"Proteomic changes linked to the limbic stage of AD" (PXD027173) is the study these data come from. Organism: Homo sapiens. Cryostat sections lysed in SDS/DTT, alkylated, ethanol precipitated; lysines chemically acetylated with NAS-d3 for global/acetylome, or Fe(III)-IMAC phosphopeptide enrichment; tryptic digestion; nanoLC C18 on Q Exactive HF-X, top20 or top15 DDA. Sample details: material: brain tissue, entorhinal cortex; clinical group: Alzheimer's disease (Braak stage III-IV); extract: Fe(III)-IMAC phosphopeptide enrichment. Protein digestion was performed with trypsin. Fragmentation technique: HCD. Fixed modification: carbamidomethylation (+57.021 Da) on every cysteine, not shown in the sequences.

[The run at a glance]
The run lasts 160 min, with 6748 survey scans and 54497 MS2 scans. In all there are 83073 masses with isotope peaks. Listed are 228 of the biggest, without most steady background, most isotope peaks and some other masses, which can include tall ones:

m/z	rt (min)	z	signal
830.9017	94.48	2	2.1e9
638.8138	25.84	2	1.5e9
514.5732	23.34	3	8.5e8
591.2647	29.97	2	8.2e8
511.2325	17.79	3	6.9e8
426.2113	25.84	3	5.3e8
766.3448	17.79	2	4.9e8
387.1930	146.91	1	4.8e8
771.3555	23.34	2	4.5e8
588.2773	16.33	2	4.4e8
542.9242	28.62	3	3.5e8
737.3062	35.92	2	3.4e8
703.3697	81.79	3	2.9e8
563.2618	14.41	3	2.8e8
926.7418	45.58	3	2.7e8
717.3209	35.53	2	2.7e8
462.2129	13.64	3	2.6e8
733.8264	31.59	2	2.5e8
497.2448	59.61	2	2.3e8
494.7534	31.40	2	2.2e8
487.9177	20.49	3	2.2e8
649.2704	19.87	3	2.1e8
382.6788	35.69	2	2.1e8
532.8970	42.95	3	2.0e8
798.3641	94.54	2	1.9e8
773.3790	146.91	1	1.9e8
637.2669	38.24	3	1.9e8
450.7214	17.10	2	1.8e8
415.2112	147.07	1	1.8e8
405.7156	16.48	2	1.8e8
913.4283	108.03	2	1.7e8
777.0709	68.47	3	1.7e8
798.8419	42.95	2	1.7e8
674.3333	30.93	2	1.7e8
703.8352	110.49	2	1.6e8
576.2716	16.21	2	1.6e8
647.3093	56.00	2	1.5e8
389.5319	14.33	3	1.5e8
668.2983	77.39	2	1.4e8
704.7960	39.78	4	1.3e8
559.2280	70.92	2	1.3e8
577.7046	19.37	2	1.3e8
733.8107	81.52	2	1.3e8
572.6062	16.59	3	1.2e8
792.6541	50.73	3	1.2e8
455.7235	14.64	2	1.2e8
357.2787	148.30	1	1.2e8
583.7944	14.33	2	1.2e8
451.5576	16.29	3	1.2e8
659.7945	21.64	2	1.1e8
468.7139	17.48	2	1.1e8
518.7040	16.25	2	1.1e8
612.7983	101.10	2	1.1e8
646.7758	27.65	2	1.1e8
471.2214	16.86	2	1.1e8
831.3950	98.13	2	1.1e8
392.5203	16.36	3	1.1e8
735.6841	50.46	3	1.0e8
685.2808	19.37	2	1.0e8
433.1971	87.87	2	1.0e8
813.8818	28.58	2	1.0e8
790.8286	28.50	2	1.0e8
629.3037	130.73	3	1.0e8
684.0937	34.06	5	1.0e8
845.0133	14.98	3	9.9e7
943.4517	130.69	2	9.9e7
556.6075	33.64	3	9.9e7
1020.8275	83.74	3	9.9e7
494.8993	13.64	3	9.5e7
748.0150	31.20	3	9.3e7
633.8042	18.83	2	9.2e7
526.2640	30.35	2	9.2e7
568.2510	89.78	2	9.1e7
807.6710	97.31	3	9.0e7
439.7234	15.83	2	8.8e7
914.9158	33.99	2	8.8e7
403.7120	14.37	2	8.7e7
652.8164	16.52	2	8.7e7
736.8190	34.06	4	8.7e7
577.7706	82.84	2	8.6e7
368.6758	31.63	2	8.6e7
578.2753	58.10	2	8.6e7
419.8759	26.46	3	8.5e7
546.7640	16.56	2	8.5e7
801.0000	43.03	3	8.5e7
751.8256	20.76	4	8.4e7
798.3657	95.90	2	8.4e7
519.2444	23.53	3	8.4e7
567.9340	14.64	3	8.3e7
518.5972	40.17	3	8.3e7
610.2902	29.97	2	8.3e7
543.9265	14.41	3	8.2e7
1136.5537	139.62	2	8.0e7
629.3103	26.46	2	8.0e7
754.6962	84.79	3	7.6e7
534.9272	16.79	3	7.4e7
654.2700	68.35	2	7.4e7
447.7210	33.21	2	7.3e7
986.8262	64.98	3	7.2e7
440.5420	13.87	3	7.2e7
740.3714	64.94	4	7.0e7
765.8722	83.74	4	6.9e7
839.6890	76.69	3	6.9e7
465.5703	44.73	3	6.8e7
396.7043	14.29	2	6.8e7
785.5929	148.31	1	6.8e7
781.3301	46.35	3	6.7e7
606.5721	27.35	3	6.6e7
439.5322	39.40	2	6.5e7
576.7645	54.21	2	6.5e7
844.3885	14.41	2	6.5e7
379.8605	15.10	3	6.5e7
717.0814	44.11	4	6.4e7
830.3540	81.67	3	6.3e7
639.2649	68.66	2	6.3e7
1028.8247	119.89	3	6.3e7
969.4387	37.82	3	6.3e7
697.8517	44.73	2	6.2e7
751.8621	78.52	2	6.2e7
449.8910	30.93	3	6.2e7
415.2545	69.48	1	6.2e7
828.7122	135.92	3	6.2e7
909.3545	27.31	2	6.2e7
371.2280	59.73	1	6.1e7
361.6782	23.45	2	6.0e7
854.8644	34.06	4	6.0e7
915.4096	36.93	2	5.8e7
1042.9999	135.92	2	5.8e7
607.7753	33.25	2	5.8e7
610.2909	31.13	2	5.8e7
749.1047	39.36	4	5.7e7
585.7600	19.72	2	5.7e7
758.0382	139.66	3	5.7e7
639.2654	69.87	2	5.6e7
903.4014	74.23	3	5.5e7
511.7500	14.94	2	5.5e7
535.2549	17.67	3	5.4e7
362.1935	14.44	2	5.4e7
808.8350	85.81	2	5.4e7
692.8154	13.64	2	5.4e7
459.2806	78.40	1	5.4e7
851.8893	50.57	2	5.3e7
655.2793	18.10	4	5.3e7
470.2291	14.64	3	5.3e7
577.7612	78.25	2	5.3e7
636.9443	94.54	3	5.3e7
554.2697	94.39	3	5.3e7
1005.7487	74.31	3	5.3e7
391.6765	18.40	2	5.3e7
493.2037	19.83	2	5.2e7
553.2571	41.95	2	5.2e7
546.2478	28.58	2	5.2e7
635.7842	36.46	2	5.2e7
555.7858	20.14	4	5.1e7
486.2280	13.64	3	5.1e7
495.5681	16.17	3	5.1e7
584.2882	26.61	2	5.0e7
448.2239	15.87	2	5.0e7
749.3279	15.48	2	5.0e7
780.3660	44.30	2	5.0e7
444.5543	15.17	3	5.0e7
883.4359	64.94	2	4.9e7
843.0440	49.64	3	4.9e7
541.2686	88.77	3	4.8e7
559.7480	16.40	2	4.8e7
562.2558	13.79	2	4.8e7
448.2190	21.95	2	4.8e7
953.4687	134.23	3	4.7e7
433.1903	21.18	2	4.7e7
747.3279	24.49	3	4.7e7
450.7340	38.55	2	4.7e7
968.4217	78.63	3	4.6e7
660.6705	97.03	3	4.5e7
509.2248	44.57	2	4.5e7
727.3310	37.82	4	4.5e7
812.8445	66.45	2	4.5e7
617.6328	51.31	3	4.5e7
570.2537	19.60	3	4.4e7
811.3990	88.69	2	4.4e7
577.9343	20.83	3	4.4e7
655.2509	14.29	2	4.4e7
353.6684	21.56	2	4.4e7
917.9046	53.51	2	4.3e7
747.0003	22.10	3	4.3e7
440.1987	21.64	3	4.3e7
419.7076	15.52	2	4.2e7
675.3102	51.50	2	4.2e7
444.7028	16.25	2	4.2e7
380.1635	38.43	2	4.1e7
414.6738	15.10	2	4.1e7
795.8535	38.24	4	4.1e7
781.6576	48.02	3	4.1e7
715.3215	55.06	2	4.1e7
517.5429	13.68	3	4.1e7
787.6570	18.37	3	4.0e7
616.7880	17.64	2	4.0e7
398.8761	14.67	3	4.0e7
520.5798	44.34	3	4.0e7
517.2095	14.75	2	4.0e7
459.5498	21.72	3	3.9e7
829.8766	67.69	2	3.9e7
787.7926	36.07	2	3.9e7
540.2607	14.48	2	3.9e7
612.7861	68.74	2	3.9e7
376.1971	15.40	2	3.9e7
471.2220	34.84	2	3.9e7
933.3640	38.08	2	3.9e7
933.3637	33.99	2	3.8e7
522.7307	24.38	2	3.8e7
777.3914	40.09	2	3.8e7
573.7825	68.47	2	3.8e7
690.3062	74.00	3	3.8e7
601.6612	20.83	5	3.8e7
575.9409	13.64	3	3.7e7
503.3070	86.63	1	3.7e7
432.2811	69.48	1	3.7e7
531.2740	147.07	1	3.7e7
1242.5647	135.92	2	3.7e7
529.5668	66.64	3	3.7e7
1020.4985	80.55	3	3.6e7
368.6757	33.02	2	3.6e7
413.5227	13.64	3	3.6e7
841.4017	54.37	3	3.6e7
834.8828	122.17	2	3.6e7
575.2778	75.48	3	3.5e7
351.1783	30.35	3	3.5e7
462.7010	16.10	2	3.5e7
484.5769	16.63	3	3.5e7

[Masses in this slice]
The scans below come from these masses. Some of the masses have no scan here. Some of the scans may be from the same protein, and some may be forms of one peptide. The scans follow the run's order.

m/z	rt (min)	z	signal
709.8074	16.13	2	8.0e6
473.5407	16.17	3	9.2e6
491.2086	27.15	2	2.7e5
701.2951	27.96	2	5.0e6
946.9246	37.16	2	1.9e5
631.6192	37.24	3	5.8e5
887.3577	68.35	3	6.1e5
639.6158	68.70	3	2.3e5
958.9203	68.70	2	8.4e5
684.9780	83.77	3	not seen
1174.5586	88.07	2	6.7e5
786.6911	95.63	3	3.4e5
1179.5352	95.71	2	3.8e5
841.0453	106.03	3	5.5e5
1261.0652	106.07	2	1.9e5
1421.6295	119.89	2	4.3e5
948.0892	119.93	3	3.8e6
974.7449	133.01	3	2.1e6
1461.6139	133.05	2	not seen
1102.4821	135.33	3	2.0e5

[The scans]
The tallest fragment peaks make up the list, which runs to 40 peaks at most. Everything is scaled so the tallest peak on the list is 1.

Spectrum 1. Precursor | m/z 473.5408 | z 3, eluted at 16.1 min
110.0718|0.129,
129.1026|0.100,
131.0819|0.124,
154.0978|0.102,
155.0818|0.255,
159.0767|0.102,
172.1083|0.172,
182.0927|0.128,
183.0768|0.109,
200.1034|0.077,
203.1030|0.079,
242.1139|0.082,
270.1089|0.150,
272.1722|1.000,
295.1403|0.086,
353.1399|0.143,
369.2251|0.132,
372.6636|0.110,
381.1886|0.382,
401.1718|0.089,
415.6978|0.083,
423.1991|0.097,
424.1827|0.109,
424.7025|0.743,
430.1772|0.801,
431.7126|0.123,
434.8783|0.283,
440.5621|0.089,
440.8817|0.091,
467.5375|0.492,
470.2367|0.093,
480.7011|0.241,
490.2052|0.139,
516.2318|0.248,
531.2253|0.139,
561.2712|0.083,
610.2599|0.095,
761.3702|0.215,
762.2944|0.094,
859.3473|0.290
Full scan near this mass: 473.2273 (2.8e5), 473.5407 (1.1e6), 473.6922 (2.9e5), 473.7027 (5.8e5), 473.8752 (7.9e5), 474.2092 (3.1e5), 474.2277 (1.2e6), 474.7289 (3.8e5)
Best candidate: QASATTPGHES[+79.9663]PR
Confidence in the match: 99%
Peak labels:
y2 +PR: 272.1722
y5(2+) +HES[+79.9663]: 353.1399
y6 +G: 762.2944
y7 +P: 859.3473
y7(2+): 430.1772
y8(2+) +T: 480.7011
y9(2+) +T: 531.2253
y11(2+) +SA: 610.2599
b2 +QA: 200.1034
y4-98: 470.2367
y7-98: 761.3702
y7-98(2+): 381.1886
y8-98(2+): 431.7126
y11-98(2+): 561.2712
b2-18: 182.0927
b2-17: 183.0768
b3-17: 270.1089
a2: 172.1083
parent-98(3+): 440.8817
parent-18(3+): 467.5375
internal AS-28: 131.0819
internal PG: 155.0818
internal AS: 159.0767
internal TT: 203.1030
imm. H: 110.0718

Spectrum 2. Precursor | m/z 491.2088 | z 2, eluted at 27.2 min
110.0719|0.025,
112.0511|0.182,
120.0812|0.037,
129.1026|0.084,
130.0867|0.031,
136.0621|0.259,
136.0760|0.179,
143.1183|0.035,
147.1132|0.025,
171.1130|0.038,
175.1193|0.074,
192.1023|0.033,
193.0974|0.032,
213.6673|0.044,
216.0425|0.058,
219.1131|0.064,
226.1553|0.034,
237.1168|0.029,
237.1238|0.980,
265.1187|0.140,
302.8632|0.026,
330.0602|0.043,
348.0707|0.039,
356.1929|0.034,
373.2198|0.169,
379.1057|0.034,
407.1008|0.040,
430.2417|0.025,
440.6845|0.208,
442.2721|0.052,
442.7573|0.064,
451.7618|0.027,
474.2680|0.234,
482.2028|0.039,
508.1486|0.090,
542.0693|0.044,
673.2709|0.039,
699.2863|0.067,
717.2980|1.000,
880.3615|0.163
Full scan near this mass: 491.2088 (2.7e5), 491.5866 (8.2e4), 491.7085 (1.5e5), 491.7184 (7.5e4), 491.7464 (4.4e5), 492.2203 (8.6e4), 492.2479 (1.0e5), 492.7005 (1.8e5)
Best candidate: TYY[+79.9663]TPTR
Confidence in the match: 99%
Peak labels:
y1 +R: 175.1193
y3 +PT: 373.2198
y4 +T: 474.2680
y5 +Y[+79.9663]: 717.2980
y6 +Y: 880.3615
y6(2+): 440.6845
b2 +TY: 265.1187
b3 +Y[+79.9663]: 508.1486
y3-17: 356.1929
y5-18: 699.2863
a2: 237.1238
parent-18(2+): 482.2028
internal YY[+79.9663]-28: 379.1057
internal YY[+79.9663]: 407.1008
imm. Y: 136.0760
imm. Y(ph): 216.0425

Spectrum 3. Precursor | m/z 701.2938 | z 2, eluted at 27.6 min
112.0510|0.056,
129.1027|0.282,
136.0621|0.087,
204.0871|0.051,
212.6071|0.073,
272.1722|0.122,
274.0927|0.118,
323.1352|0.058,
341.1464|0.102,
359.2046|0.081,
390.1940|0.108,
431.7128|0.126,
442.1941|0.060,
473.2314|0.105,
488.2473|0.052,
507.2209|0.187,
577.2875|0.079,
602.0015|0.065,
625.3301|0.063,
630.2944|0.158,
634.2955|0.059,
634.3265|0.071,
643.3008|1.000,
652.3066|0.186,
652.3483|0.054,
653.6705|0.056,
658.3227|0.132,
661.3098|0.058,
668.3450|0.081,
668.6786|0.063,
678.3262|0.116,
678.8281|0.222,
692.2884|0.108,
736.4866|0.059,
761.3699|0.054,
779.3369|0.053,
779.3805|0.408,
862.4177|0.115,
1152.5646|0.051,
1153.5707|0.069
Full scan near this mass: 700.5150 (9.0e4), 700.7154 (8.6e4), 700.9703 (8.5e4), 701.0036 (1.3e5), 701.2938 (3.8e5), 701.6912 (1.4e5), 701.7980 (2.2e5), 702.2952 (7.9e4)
Best candidate: [-17.0265]-QASATT[+79.9663]PGHESPR
Confidence in the match: 99%
Peak labels:
y2 +PR: 272.1722
y3 +S: 359.2046
y4 +E: 488.2473
y7 +PGH: 779.3805
y7(2+): 390.1940
b4: 341.1464
b5 +T: 442.1941
y7-18: 761.3699
y8-98: 862.4177
y8-98(2+): 431.7128
b4-18: 323.1352
parent-98(2+): 652.3066
parent-18(2+): 692.2884

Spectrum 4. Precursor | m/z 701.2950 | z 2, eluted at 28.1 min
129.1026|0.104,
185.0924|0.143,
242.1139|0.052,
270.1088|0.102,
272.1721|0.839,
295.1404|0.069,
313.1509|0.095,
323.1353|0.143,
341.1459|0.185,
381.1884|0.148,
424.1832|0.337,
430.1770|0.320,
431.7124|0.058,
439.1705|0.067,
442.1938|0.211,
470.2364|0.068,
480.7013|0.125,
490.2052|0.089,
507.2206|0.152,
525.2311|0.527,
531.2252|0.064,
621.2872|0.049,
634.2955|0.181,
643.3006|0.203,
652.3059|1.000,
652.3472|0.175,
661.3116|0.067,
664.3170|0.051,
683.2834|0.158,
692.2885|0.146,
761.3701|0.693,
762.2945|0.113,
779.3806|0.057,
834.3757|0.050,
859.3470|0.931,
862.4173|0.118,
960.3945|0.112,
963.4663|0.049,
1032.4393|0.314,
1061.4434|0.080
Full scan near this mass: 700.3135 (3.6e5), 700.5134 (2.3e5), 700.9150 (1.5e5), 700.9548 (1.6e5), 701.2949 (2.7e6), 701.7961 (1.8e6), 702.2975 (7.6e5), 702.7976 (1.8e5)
The same precursor as scan 3. A modification may sit on another residue here, which would move the fragments between the two sites. The peaks in common include scan 3's b4, b5 and y2.
Best candidate: [-17.0265]-QASATTPGHES[+79.9663]PR
Confidence in the match: 99%
Peak labels:
y2 +PR: 272.1721
y3 +S[+79.9663]: 439.1705
y6 +GHE: 762.2945
y7 +P: 859.3470
y7(2+): 430.1770
y8 +T: 960.3945
y8(2+): 480.7013
y9 +T: 1061.4434
y9(2+): 531.2252
b3 +[-17.0265]-QAS: 270.1088
b4 +A: 341.1459
b5 +T: 442.1938
b9: 834.3757
y4-98: 470.2364
y6-98: 664.3170
y7-98: 761.3701
y7-98(2+): 381.1884
y8-98: 862.4173
y8-98(2+): 431.7124
y9-98: 963.4663
b4-18: 323.1353
b5-18: 424.1832
b6-18: 525.2311
b11-98: 1032.4393
a3: 242.1139
a4: 313.1509
parent-98(2+): 652.3059
parent-18(2+): 692.2885

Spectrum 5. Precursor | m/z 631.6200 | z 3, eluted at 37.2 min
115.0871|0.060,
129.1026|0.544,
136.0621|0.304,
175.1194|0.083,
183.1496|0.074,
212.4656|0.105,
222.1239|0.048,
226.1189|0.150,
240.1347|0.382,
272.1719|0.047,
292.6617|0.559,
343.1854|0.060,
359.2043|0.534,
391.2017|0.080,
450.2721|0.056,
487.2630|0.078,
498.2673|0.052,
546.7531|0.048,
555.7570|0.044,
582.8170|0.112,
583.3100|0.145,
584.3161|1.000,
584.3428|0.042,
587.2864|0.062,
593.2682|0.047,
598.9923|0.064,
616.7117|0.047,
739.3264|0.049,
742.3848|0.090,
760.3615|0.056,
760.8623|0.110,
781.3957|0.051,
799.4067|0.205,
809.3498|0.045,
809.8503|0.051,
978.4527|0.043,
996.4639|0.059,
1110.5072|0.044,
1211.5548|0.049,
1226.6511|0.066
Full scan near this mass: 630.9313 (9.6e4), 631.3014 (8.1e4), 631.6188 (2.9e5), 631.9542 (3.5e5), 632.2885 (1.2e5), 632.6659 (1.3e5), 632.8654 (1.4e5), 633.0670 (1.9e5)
Best candidate: EKPLS[+79.9663]ASDGEGGTPQPSR
Confidence in the match: 50%
Close rivals: EKPLSAS[+79.9663]DGEGGTPQPSR, 40%
Peak labels (best match):
y1 +R: 175.1194
y3 +PS: 359.2043
y4 +Q: 487.2630
y5 +P: 584.3161
y5(2+): 292.6617
y6(2+) +T: 343.1854
y7 +G: 742.3848
y8 +G: 799.4067
y8-18: 781.3957
y8-18(2+): 391.2017
y16-18(2+): 809.3498
b2-18: 240.1347
b4-18: 450.2721
b10-98: 996.4639
b12-98: 1110.5072
b12-98(2+): 555.7570
b13-98: 1211.5548
internal PQ: 226.1189
y16-18(2+) 13C: 809.8503

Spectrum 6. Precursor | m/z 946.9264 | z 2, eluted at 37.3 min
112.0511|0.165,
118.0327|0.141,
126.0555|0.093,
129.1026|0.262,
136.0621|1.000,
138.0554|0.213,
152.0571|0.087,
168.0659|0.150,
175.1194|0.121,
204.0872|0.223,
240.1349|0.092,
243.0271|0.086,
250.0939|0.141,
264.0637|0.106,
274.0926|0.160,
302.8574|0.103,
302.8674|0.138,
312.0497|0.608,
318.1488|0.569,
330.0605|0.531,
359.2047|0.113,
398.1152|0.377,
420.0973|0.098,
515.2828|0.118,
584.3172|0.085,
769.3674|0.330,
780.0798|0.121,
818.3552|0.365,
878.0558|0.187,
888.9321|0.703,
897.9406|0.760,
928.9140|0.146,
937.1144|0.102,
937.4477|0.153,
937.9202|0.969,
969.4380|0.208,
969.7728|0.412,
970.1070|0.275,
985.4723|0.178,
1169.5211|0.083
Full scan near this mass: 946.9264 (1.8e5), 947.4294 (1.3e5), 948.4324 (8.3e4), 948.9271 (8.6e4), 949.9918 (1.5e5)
Best candidate: EKPLSAS[+79.9663]DGEGGTPQPSR
Confidence in the match: 60%
Close rivals: EKPLS[+79.9663]ASDGEGGTPQPSR, 30%
Peak labels (best match):
y1 +R: 175.1194
y3 +PS: 359.2047
y5 +PQ: 584.3172
y10: 985.4723
y16(2+): 818.3552
y12-98: 1169.5211
y16-98(2+): 769.3674
b2-18: 240.1349
parent-98(2+): 897.9406
parent-18(2+): 937.9202

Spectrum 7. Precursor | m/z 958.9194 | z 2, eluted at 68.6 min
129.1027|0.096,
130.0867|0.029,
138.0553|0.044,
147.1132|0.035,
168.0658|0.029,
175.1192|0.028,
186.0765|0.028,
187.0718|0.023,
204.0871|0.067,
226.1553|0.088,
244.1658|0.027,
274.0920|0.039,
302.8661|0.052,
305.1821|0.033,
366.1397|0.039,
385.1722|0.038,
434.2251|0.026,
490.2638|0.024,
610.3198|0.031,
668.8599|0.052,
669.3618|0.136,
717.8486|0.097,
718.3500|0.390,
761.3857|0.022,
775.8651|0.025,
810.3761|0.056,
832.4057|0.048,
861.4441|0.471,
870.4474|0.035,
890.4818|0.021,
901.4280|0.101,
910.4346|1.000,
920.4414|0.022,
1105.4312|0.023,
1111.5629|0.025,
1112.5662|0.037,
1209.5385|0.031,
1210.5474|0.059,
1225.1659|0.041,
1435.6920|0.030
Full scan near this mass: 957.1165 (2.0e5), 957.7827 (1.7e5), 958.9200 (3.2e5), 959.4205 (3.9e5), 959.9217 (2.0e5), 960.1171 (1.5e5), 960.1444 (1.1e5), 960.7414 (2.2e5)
Best candidate: S[+79.9663]LSDPKPLS[+79.9663]PTAEESAK
Confidence in the match: 85%
Close rivals: SLS[+79.9663]DPKPLS[+79.9663]PTAEESAK, 5%
Peak labels (best match):
y1 +K: 147.1132
y3 +SA: 305.1821
y4 +E: 434.2251
y8: 832.4057
y11 +PLS[+79.9663]: 1209.5385
y13(2+) +PK: 717.8486
y1-18: 129.1027
y1-17: 130.0867
y9-98: 901.4280
y11-98: 1111.5629
y13-98(2+): 668.8599
b4-98: 385.1722
b6-98: 610.3198

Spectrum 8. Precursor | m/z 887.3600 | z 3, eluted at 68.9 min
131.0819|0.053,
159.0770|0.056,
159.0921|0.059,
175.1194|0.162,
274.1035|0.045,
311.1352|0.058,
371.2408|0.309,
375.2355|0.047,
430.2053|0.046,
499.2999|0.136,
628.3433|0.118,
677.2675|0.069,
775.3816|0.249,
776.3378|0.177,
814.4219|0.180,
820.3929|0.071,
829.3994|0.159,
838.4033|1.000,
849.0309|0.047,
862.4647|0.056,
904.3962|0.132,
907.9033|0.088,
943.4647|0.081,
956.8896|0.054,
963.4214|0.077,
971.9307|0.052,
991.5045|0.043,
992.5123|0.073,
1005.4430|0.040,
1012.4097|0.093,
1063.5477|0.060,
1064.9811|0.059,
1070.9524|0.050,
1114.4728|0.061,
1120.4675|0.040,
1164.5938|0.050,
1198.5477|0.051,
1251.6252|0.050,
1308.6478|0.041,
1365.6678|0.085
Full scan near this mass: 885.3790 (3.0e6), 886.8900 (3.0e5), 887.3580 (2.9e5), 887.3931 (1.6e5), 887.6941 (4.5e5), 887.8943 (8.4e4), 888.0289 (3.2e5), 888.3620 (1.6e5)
Best candidate: RSADCSVQTDDEDS[+79.9663]AEWEQPVR
Confidence in the match: 99%
Peak labels:
y1 +R: 175.1194
y3 +PV: 371.2408
y4 +Q: 499.2999
y5 +E: 628.3433
y6 +W: 814.4219
y7 +E: 943.4647
b4: 430.2053
b6 +CS: 677.2675
b7 +V: 776.3378
b8 +Q: 904.3962
b9 +T: 1005.4430
b10 +D: 1120.4675
y10-98: 1198.5477
internal SAD: 274.1035
imm. W: 159.0921

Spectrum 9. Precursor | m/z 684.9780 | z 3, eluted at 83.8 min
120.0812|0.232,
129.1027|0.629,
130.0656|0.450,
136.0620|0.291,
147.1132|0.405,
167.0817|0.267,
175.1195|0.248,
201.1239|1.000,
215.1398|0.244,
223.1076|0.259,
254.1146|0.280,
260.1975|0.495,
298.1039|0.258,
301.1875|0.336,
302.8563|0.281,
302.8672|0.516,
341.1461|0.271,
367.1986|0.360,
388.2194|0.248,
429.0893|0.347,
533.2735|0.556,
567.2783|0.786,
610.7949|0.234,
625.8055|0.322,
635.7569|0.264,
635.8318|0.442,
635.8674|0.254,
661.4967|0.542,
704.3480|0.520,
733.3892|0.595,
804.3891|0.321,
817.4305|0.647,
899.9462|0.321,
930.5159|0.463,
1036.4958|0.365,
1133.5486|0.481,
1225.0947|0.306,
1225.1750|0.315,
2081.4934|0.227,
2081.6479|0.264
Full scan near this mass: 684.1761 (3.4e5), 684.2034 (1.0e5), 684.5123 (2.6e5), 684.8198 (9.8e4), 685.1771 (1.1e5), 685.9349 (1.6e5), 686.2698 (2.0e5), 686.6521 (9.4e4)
Best candidate: SS[+79.9663]PPLSPSSPSESPTFSPGK
Confidence in the match: 45%
Close rivals: SSPPLS[+79.9663]PSSPSESPTFSPGK, 25%; S[+79.9663]SPPLSPSSPSESPTFSPGK, 15%
Peak labels (best match):
y1 +K: 147.1132
y3 +PG: 301.1875
y4 +S: 388.2194
y7 +PTF: 733.3892
y7(2+): 367.1986
y10 +SES: 1036.4958
y11 +P: 1133.5486
y11(2+): 567.2783
y12(2+) +S: 610.7949
y18(2+): 899.9462
y1-18: 129.1027
b3-98: 254.1146
imm. F: 120.0812

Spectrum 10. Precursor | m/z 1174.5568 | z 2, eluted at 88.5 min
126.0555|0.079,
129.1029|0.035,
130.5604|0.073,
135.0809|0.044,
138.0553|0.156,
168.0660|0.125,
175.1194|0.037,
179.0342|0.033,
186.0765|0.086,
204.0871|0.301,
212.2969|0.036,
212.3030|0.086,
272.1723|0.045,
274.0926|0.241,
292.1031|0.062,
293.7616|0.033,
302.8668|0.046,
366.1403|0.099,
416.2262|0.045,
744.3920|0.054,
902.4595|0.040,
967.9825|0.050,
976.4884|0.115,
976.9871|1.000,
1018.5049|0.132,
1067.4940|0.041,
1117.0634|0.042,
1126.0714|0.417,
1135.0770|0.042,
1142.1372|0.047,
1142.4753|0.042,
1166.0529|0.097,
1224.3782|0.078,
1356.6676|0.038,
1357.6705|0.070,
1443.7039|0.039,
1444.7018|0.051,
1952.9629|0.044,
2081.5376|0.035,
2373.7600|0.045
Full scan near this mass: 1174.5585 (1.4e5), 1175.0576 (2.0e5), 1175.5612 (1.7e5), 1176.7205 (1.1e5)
Best candidate: S[+79.9663]KTPPSNLSPIEDASPTEELR
Confidence in the match: 65%
Close rivals: SKT[+79.9663]PPSNLSPIEDASPTEELR, 25%
Peak labels (best match):
y1 +R: 175.1194
y6: 744.3920
y8 +AS: 902.4595
y12: 1356.6676
y13 +S: 1443.7039
y18(2+): 976.4884
y18-17(2+): 967.9825
y19-17(2+): 1018.5049
parent-17(2+): 1166.0529
y13 13C: 1444.7018

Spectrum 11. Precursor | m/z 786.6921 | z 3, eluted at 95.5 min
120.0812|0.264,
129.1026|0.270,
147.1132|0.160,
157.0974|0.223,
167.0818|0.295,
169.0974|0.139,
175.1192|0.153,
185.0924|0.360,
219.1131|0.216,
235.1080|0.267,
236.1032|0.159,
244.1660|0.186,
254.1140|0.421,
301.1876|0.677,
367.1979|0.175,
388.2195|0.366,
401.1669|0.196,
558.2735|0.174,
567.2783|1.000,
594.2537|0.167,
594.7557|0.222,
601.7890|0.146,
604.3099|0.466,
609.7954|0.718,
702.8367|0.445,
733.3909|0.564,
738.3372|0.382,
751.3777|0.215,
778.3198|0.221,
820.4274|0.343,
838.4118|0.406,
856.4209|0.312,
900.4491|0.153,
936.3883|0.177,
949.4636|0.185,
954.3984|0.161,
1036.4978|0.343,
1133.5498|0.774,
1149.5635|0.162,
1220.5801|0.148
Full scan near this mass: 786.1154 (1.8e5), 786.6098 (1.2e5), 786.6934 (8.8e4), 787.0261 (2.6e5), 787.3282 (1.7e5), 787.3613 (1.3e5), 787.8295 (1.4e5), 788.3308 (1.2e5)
Best candidate: FASSS[+79.9663]PPLSPSSPSESPTFSPGK
Confidence in the match: 65%
Close rivals: FASS[+79.9663]SPPLSPSSPSESPTFSPGK, 15%; FAS[+79.9663]SSPPLSPSSPSESPTFSPGK, 15%
Peak labels (best match):
y1 +K: 147.1132
y3 +PG: 301.1876
y4 +S: 388.2195
y7 +PTF: 733.3909
y7(2+): 367.1979
y8 +S: 820.4274
y9 +E: 949.4636
y10 +S: 1036.4978
y11 +P: 1133.5498
y11(2+): 567.2783
y12 +S: 1220.5801
y14(2+) +PS: 702.8367
b2 +FA: 219.1131
b9: 954.3984
y1-18: 129.1026
y11-18(2+): 558.2735
y12-18(2+): 601.7890
b9-98: 856.4209
b9-18: 936.3883
internal SP-28: 157.0974
internal SP-18: 167.0818
internal SP: 185.0924
internal FS: 235.1080
internal SPSE: 401.1669
imm. F: 120.0812

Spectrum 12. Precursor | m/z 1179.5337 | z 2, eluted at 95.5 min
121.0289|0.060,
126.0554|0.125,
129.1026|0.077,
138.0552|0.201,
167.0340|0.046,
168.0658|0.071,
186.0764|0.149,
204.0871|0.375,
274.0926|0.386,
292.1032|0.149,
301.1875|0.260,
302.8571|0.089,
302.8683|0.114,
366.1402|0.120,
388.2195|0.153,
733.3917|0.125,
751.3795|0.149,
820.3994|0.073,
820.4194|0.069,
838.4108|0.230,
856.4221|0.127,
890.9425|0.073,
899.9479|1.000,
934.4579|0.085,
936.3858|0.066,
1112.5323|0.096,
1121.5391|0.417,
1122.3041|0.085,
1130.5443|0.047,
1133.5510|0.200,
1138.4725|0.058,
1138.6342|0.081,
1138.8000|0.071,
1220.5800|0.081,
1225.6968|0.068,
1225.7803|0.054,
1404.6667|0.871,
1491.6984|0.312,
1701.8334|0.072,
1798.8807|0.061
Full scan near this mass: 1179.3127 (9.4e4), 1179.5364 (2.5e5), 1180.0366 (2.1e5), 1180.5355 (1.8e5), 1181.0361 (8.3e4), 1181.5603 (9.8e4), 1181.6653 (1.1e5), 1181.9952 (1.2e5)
Best candidate: FASSS[+79.9663]PPLSPSSPSESPTFSPGK
Confidence in the match: 90%
Close rivals: FASS[+79.9663]SPPLSPSSPSESPTFSPGK, 5%; FAS[+79.9663]SSPPLSPSSPSESPTFSPGK, 5%
Peak labels (best match):
y3 +PGK: 301.1875
y4 +S: 388.2195
y7 +PTF: 733.3917
y8 +S: 820.4194
y11 +PSE: 1133.5510
y12 +S: 1220.5800
y14 +PS: 1404.6667
y15 +S: 1491.6984
y17 +PL: 1701.8334
y18 +P: 1798.8807
y18(2+): 899.9479
b11: 1138.4725
y1-18: 129.1026
y18-18(2+): 890.9425
y19-98(2+): 934.4579
b9-98: 856.4221
b9-18: 936.3858
parent-98(2+): 1130.5443

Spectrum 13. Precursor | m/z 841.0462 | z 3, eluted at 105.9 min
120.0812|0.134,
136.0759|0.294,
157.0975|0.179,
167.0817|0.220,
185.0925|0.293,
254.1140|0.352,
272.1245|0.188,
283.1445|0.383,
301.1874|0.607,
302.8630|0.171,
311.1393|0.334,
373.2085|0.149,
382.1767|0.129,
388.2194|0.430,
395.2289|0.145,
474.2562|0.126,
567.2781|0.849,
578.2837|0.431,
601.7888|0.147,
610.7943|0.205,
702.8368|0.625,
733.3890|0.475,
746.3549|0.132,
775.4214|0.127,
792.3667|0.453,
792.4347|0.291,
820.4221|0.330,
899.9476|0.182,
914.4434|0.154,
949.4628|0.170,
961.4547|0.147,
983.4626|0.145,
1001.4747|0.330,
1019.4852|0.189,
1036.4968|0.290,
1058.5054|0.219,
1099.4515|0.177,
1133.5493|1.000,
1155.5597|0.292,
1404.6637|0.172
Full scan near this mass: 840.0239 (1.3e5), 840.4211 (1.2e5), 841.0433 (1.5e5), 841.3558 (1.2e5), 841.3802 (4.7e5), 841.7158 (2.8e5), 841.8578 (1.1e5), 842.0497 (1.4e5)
Compared with scan 12, this peptide measures about 163.06 Da heavier. Recurring here: scan 12's y3, y4, y7, y8, y11, y14 and y18(2+).
Best candidate: YFASSS[+79.9663]PPLSPSSPSESPTFSPGK
Confidence in the match: 70%
Close rivals: YFASS[+79.9663]SPPLSPSSPSESPTFSPGK, 15%; YFAS[+79.9663]SSPPLSPSSPSESPTFSPGK, 15%
Peak labels (best match):
y3 +PGK: 301.1874
y4 +S: 388.2194
y7 +PTF: 733.3890
y8 +S: 820.4221
y9 +E: 949.4628
y10 +S: 1036.4968
y11 +P: 1133.5493
y11(2+): 567.2781
y12(2+) +S: 610.7943
y14 +PS: 1404.6637
y14(2+): 702.8368
y15(2+) +S: 746.3549
y18(2+) +PPL: 899.9476
b2 +YF: 311.1393
b3 +A: 382.1767
y12-18(2+): 601.7888
b10-98: 1019.4852
b10-18: 1099.4515
a2: 283.1445
internal SP-28: 157.0975
internal SP-18: 167.0817
internal SP: 185.0925
internal SPS-18: 254.1140
internal SPS: 272.1245
internal PPLS: 395.2289
imm. F: 120.0812
imm. Y: 136.0759

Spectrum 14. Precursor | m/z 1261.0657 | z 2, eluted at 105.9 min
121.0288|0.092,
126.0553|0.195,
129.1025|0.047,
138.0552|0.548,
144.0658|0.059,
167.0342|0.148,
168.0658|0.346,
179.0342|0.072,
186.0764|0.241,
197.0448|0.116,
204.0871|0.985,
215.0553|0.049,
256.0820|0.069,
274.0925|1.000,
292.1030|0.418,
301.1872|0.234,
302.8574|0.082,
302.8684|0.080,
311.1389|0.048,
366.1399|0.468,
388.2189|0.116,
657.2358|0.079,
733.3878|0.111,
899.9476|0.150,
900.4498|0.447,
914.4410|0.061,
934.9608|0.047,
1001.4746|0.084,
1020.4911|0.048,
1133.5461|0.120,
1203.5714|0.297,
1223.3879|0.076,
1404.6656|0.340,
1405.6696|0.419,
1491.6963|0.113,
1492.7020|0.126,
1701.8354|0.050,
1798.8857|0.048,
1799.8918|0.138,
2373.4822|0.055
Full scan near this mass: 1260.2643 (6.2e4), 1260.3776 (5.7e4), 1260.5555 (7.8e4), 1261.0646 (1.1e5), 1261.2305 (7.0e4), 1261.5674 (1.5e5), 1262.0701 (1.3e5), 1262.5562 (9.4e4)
Compared with scan 12, this peptide measures about 163.06 Da heavier. Shared peaks include scan 12's y4, y7, y11, y14, y15, y17, y18 and y18(2+).
Best candidate: YFASSS[+79.9663]PPLSPSSPSESPTFSPGK
Confidence in the match: 50%
Close rivals: YFASS[+79.9663]SPPLSPSSPSESPTFSPGK, 20%; YFAS[+79.9663]SSPPLSPSSPSESPTFSPGK, 15%
Peak labels (best match):
y3 +PGK: 301.1872
y4 +S: 388.2189
y7 +PTF: 733.3878
y11: 1133.5461
y14 +PSS: 1404.6656
y15 +S: 1491.6963
y17 +PL: 1701.8354
y18 +P: 1798.8857
y18(2+): 899.9476
b2 +YF: 311.1389
y1-18: 129.1025
b12-98: 1203.5714
y14 13C: 1405.6696
y15 13C: 1492.7020

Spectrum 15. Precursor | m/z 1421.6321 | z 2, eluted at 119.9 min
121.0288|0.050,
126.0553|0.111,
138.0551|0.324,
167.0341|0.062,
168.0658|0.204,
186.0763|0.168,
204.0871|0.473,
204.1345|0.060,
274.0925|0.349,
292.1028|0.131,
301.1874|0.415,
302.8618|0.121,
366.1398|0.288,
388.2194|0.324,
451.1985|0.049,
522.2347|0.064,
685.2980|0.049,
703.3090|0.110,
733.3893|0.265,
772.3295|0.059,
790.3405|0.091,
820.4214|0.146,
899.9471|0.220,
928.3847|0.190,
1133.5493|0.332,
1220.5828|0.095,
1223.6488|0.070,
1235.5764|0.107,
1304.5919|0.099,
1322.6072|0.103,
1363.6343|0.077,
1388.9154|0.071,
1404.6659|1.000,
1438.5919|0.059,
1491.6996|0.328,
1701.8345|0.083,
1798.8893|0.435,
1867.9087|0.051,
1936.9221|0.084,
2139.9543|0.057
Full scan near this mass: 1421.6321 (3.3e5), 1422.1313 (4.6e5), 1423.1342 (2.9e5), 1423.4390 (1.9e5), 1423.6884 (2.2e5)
Compared with scan 12, this peptide measures about 484.20 Da heavier. The peaks in common include scan 12's y8, y11, y12, y14, y15, y17, y18 and y18(2+).
Best candidate: AYSYFASSS[+79.9663]PPLSPSSPSESPTFSPGK
Confidence in the match: 90%
Close rivals: AYSYFASS[+79.9663]SPPLSPSSPSESPTFSPGK, 10%
Peak labels (best match):
y2 +GK: 204.1345
y3 +P: 301.1874
y4 +S: 388.2194
y7 +PTF: 733.3893
y8 +S: 820.4214
y11 +PSE: 1133.5493
y12 +S: 1220.5828
y14 +PS: 1404.6659
y15 +S: 1491.6996
y17 +PL: 1701.8345
y18 +P: 1798.8893
y18(2+): 899.9471
y21 +SSS[+79.9663]: 2139.9543
b6: 703.3090
b7 +S: 790.3405
b13: 1438.5919
y19-98: 1867.9087
b6-18: 685.2980
b7-18: 772.3295

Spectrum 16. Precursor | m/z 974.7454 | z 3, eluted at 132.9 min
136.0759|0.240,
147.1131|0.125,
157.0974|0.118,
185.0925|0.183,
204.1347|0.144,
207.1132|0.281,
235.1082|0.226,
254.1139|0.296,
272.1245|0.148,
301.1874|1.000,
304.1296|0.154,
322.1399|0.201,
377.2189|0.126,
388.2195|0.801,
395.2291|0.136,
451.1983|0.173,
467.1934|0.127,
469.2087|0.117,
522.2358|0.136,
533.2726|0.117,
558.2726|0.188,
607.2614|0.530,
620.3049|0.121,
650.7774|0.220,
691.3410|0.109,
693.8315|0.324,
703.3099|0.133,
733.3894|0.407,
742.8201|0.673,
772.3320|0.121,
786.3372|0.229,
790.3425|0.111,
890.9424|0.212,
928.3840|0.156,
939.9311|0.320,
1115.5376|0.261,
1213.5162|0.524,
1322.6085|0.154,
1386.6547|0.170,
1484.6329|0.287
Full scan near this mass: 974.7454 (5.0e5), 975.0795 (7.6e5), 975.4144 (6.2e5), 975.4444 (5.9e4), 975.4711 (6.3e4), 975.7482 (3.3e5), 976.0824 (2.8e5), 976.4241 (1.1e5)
Relative to scan 15, the neutral mass is about 79.96 Da heavier. Recurring here: that scan's b6, b7, y2, y3, y4 and y7. Moved by the same mass, divided by the ion's charge: that scan's y11 to 1213.5162, y14 to 1484.6329, y18(2+) to 939.9311.
Best candidate: AYSYFASSS[+79.9663]PPLSPSSPSES[+79.9663]PTFSPGK
Confidence in the match: 75%
Close rivals: AYSYFASSS[+79.9663]PPLSPSSPS[+79.9663]ESPTFSPGK, 15%; AYSYFASS[+79.9663]SPPLSPSSPSES[+79.9663]PTFSPGK, 5%
Peak labels (best match):
y1 +K: 147.1131
y2 +G: 204.1347
y3 +P: 301.1874
y4 +S: 388.2195
y7 +PTF: 733.3894
y11: 1213.5162
y11(2+): 607.2614
y12(2+) +S: 650.7774
y14 +PS: 1484.6329
y14(2+): 742.8201
y15(2+) +S: 786.3372
y18(2+) +PPL: 939.9311
b2 +AY: 235.1082
b3 +S: 322.1399
b6 +YFA: 703.3099
b7 +S: 790.3425
y11-98: 1115.5376
y11-98(2+): 558.2726
y14-98: 1386.6547
y14-98(2+): 693.8315
y18-98(2+): 890.9424
b3-18: 304.1296
b4-18: 467.1934
b7-18: 772.3320
a2: 207.1132
internal SP-28: 157.0974
internal SP: 185.0925
internal SPS-18: 254.1139
internal SPS: 272.1245
internal PPLS: 395.2291
internal SYFA: 469.2087
imm. Y: 136.0759

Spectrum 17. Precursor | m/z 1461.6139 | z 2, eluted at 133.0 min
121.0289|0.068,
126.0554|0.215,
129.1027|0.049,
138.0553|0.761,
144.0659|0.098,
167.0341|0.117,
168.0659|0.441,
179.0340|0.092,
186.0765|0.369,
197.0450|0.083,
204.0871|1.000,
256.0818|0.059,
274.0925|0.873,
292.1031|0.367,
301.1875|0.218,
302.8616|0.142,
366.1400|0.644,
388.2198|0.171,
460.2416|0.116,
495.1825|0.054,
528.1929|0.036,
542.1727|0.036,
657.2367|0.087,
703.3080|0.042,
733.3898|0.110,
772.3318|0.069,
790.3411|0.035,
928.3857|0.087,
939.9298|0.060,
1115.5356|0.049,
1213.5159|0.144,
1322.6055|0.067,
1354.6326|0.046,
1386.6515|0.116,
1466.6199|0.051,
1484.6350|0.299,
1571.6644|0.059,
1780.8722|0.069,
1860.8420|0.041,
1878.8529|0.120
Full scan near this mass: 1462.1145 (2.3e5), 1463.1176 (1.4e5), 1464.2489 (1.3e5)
Relative to scan 15, the neutral mass is about 79.96 Da heavier. The peaks in common include that scan's b6, b7, y3, y4 and y7. Moved by the same mass, divided by the ion's charge: that scan's y11 to 1213.5159, y14 to 1484.6350, y15 to 1571.6644, y18 to 1878.8529, y18(2+) to 939.9298.
Best candidate: AYSYFASSS[+79.9663]PPLSPSSPSES[+79.9663]PTFSPGK
Confidence in the match: 65%
Close rivals: AYSYFASS[+79.9663]SPPLSPSSPSES[+79.9663]PTFSPGK, 10%
Peak labels (best match):
y3 +PGK: 301.1875
y4 +S: 388.2198
y7 +PTF: 733.3898
y11: 1213.5159
y14 +PSS: 1484.6350
y15 +S: 1571.6644
y18 +PPL: 1878.8529
y18(2+): 939.9298
b6: 703.3080
b7 +S: 790.3411
y1-18: 129.1027
y11-98: 1115.5356
y14-98: 1386.6515
y14-18: 1466.6199
y18-98: 1780.8722
y18-18: 1860.8420
b7-18: 772.3318

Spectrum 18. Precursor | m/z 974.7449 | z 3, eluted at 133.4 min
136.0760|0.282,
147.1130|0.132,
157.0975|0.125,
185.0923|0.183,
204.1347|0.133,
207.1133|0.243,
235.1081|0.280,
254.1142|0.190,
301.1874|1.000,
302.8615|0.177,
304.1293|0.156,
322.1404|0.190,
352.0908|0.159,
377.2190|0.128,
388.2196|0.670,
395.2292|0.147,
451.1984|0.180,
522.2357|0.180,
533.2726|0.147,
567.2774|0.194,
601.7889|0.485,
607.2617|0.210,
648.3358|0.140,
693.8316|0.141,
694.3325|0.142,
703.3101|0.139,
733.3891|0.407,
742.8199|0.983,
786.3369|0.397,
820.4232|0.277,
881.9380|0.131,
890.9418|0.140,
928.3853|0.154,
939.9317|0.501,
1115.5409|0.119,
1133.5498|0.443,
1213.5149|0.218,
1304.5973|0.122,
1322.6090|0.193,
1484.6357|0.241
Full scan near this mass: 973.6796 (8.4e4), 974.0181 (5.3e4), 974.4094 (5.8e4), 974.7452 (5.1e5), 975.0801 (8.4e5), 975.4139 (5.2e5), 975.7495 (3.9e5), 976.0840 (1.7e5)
Relative to scan 15, this peptide measures about 79.96 Da heavier. Recurring here: scan 15's b6, y2, y3, y4, y7, y8 and y11. Shifted by that mass, divided by the ion's charge: scan 15's y14 to 1484.6357, y18(2+) to 939.9317.
Best candidate: AYSYFASSS[+79.9663]PPLSPSS[+79.9663]PSESPTFSPGK
Confidence in the match: 60%
Close rivals: AYSYFAS[+79.9663]SSPPLSPSS[+79.9663]PSESPTFSPGK, 20%; AYSYFASS[+79.9663]SPPLSPSS[+79.9663]PSESPTFSPGK, 10%
Peak labels (best match):
y1 +K: 147.1130
y2 +G: 204.1347
y3 +P: 301.1874
y4 +S: 388.2196
y7 +PTF: 733.3891
y8 +S: 820.4232
y11 +PSE: 1133.5498
y11(2+): 567.2774
y14 +PSS[+79.9663]: 1484.6357
y14(2+): 742.8199
y15(2+) +S: 786.3369
y18(2+) +PPL: 939.9317
b2 +AY: 235.1081
b3 +S: 322.1404
b6 +YFA: 703.3101
y11-18: 1115.5409
y12-98(2+): 601.7889
y14-98(2+): 693.8316
y18-98(2+): 890.9418
b3-18: 304.1293
a2: 207.1133
internal SP-28: 157.0975
internal SP: 185.0923
internal SS[+79.9663]P: 352.0908
internal PPLS: 395.2292
imm. Y: 136.0760
y14-98(2+) 13C: 694.3325

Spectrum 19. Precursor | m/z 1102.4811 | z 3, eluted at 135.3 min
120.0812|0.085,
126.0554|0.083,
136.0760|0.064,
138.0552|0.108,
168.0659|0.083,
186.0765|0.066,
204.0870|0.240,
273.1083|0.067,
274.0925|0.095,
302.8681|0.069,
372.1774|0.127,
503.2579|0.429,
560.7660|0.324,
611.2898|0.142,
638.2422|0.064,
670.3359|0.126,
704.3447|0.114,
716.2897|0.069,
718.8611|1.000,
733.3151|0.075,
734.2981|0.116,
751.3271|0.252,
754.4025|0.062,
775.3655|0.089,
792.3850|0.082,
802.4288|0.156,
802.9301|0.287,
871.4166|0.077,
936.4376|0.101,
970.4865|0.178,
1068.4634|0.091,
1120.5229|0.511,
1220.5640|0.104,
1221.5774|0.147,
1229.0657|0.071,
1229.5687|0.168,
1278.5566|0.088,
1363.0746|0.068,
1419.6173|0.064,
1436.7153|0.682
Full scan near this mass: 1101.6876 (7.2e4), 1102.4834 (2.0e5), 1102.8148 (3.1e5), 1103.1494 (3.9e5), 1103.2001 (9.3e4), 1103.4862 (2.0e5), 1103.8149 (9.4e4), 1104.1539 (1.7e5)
Best candidate: SGSEYNLPTFMSLYS[+79.9663]PTETPSGSSTTPSSGR
Confidence in the match: 40%
Close rivals: SGSEYNLPTFMS[+79.9663]LYSPTETPSGSSTTPSSGR, 10%
Peak labels (best match):
y5: 503.2579
y8 +STT: 792.3850
y10 +GS: 936.4376
y12 +PS: 1120.5229
y12(2+): 560.7660
y13 +T: 1221.5774
y13(2+): 611.2898
b6: 638.2422
b7 +L: 751.3271
y8-17: 775.3655
y24-98(2+): 1229.0657
b7-18: 733.3151
b7-17: 734.2981
imm. F: 120.0812
imm. Y: 136.0760
y24-98(2+) 13C: 1229.5687

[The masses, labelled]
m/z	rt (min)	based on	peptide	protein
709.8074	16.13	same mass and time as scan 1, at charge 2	QASATTPGHES[+79.9663]PR	BSN
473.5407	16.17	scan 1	QASATTPGHES[+79.9663]PR	BSN
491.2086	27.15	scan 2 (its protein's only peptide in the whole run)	TYY[+79.9663]TPTR	LYNX1 (rests on one peptide)
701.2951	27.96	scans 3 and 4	[-17.0265]-QASATTPGHES[+79.9663]PR	BSN
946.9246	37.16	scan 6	EKPLSAS[+79.9663]DGEGGTPQPSR (site uncertain)	BSN
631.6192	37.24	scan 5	EKPLS[+79.9663]ASDGEGGTPQPSR (site uncertain)	BSN
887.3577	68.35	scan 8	RSADCSVQTDDEDS[+79.9663]AEWEQPVR	BSN
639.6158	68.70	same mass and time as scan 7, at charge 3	S[+79.9663]LSDPKPLS[+79.9663]PTAEESAK (site uncertain)	BSN
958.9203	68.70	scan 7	S[+79.9663]LSDPKPLS[+79.9663]PTAEESAK (site uncertain)	BSN
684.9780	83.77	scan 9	SS[+79.9663]PPLSPSSPSESPTFSPGK (site uncertain)	BSN
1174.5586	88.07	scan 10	S[+79.9663]KTPPSNLSPIEDASPTEELR (site uncertain)	BSN
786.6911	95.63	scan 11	FASSS[+79.9663]PPLSPSSPSESPTFSPGK (site uncertain)	BSN
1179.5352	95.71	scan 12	FASSS[+79.9663]PPLSPSSPSESPTFSPGK (site uncertain)	BSN
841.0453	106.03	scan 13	YFASSS[+79.9663]PPLSPSSPSESPTFSPGK (site uncertain)	BSN
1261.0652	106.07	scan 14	YFASSS[+79.9663]PPLSPSSPSESPTFSPGK (site uncertain)	BSN
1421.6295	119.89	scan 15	AYSYFASSS[+79.9663]PPLSPSSPSESPTFSPGK (site uncertain)	BSN
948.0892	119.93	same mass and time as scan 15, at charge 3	AYSYFASSS[+79.9663]PPLSPSSPSESPTFSPGK (site uncertain)	BSN
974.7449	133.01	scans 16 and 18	AYSYFASSS[+79.9663]PPLSPSSPSES[+79.9663]PTFSPGK (site uncertain)	BSN
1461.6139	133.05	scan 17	AYSYFASSS[+79.9663]PPLSPSSPSES[+79.9663]PTFSPGK (uncertain)	BSN, if the peptide is right
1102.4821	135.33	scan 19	SGSEYNLPTFMSLYS[+79.9663]PTETPSGSSTTPSSGR (only a guess)	BSN, if the peptide is right

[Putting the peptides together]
- Scans 1, 3, 4, 5, 6, 7, 8, 9, 10, 11, 12, 13, 14, 15, 16 and 18: 9 peptides of Protein bassoon (BSN, Q9UPA5). These scans cover residues 98-110, 1090-1110, 1451-1495, 2606-2627 and 2849-2865 of its 3926 residues. Scans 17 and 19 may belong here too.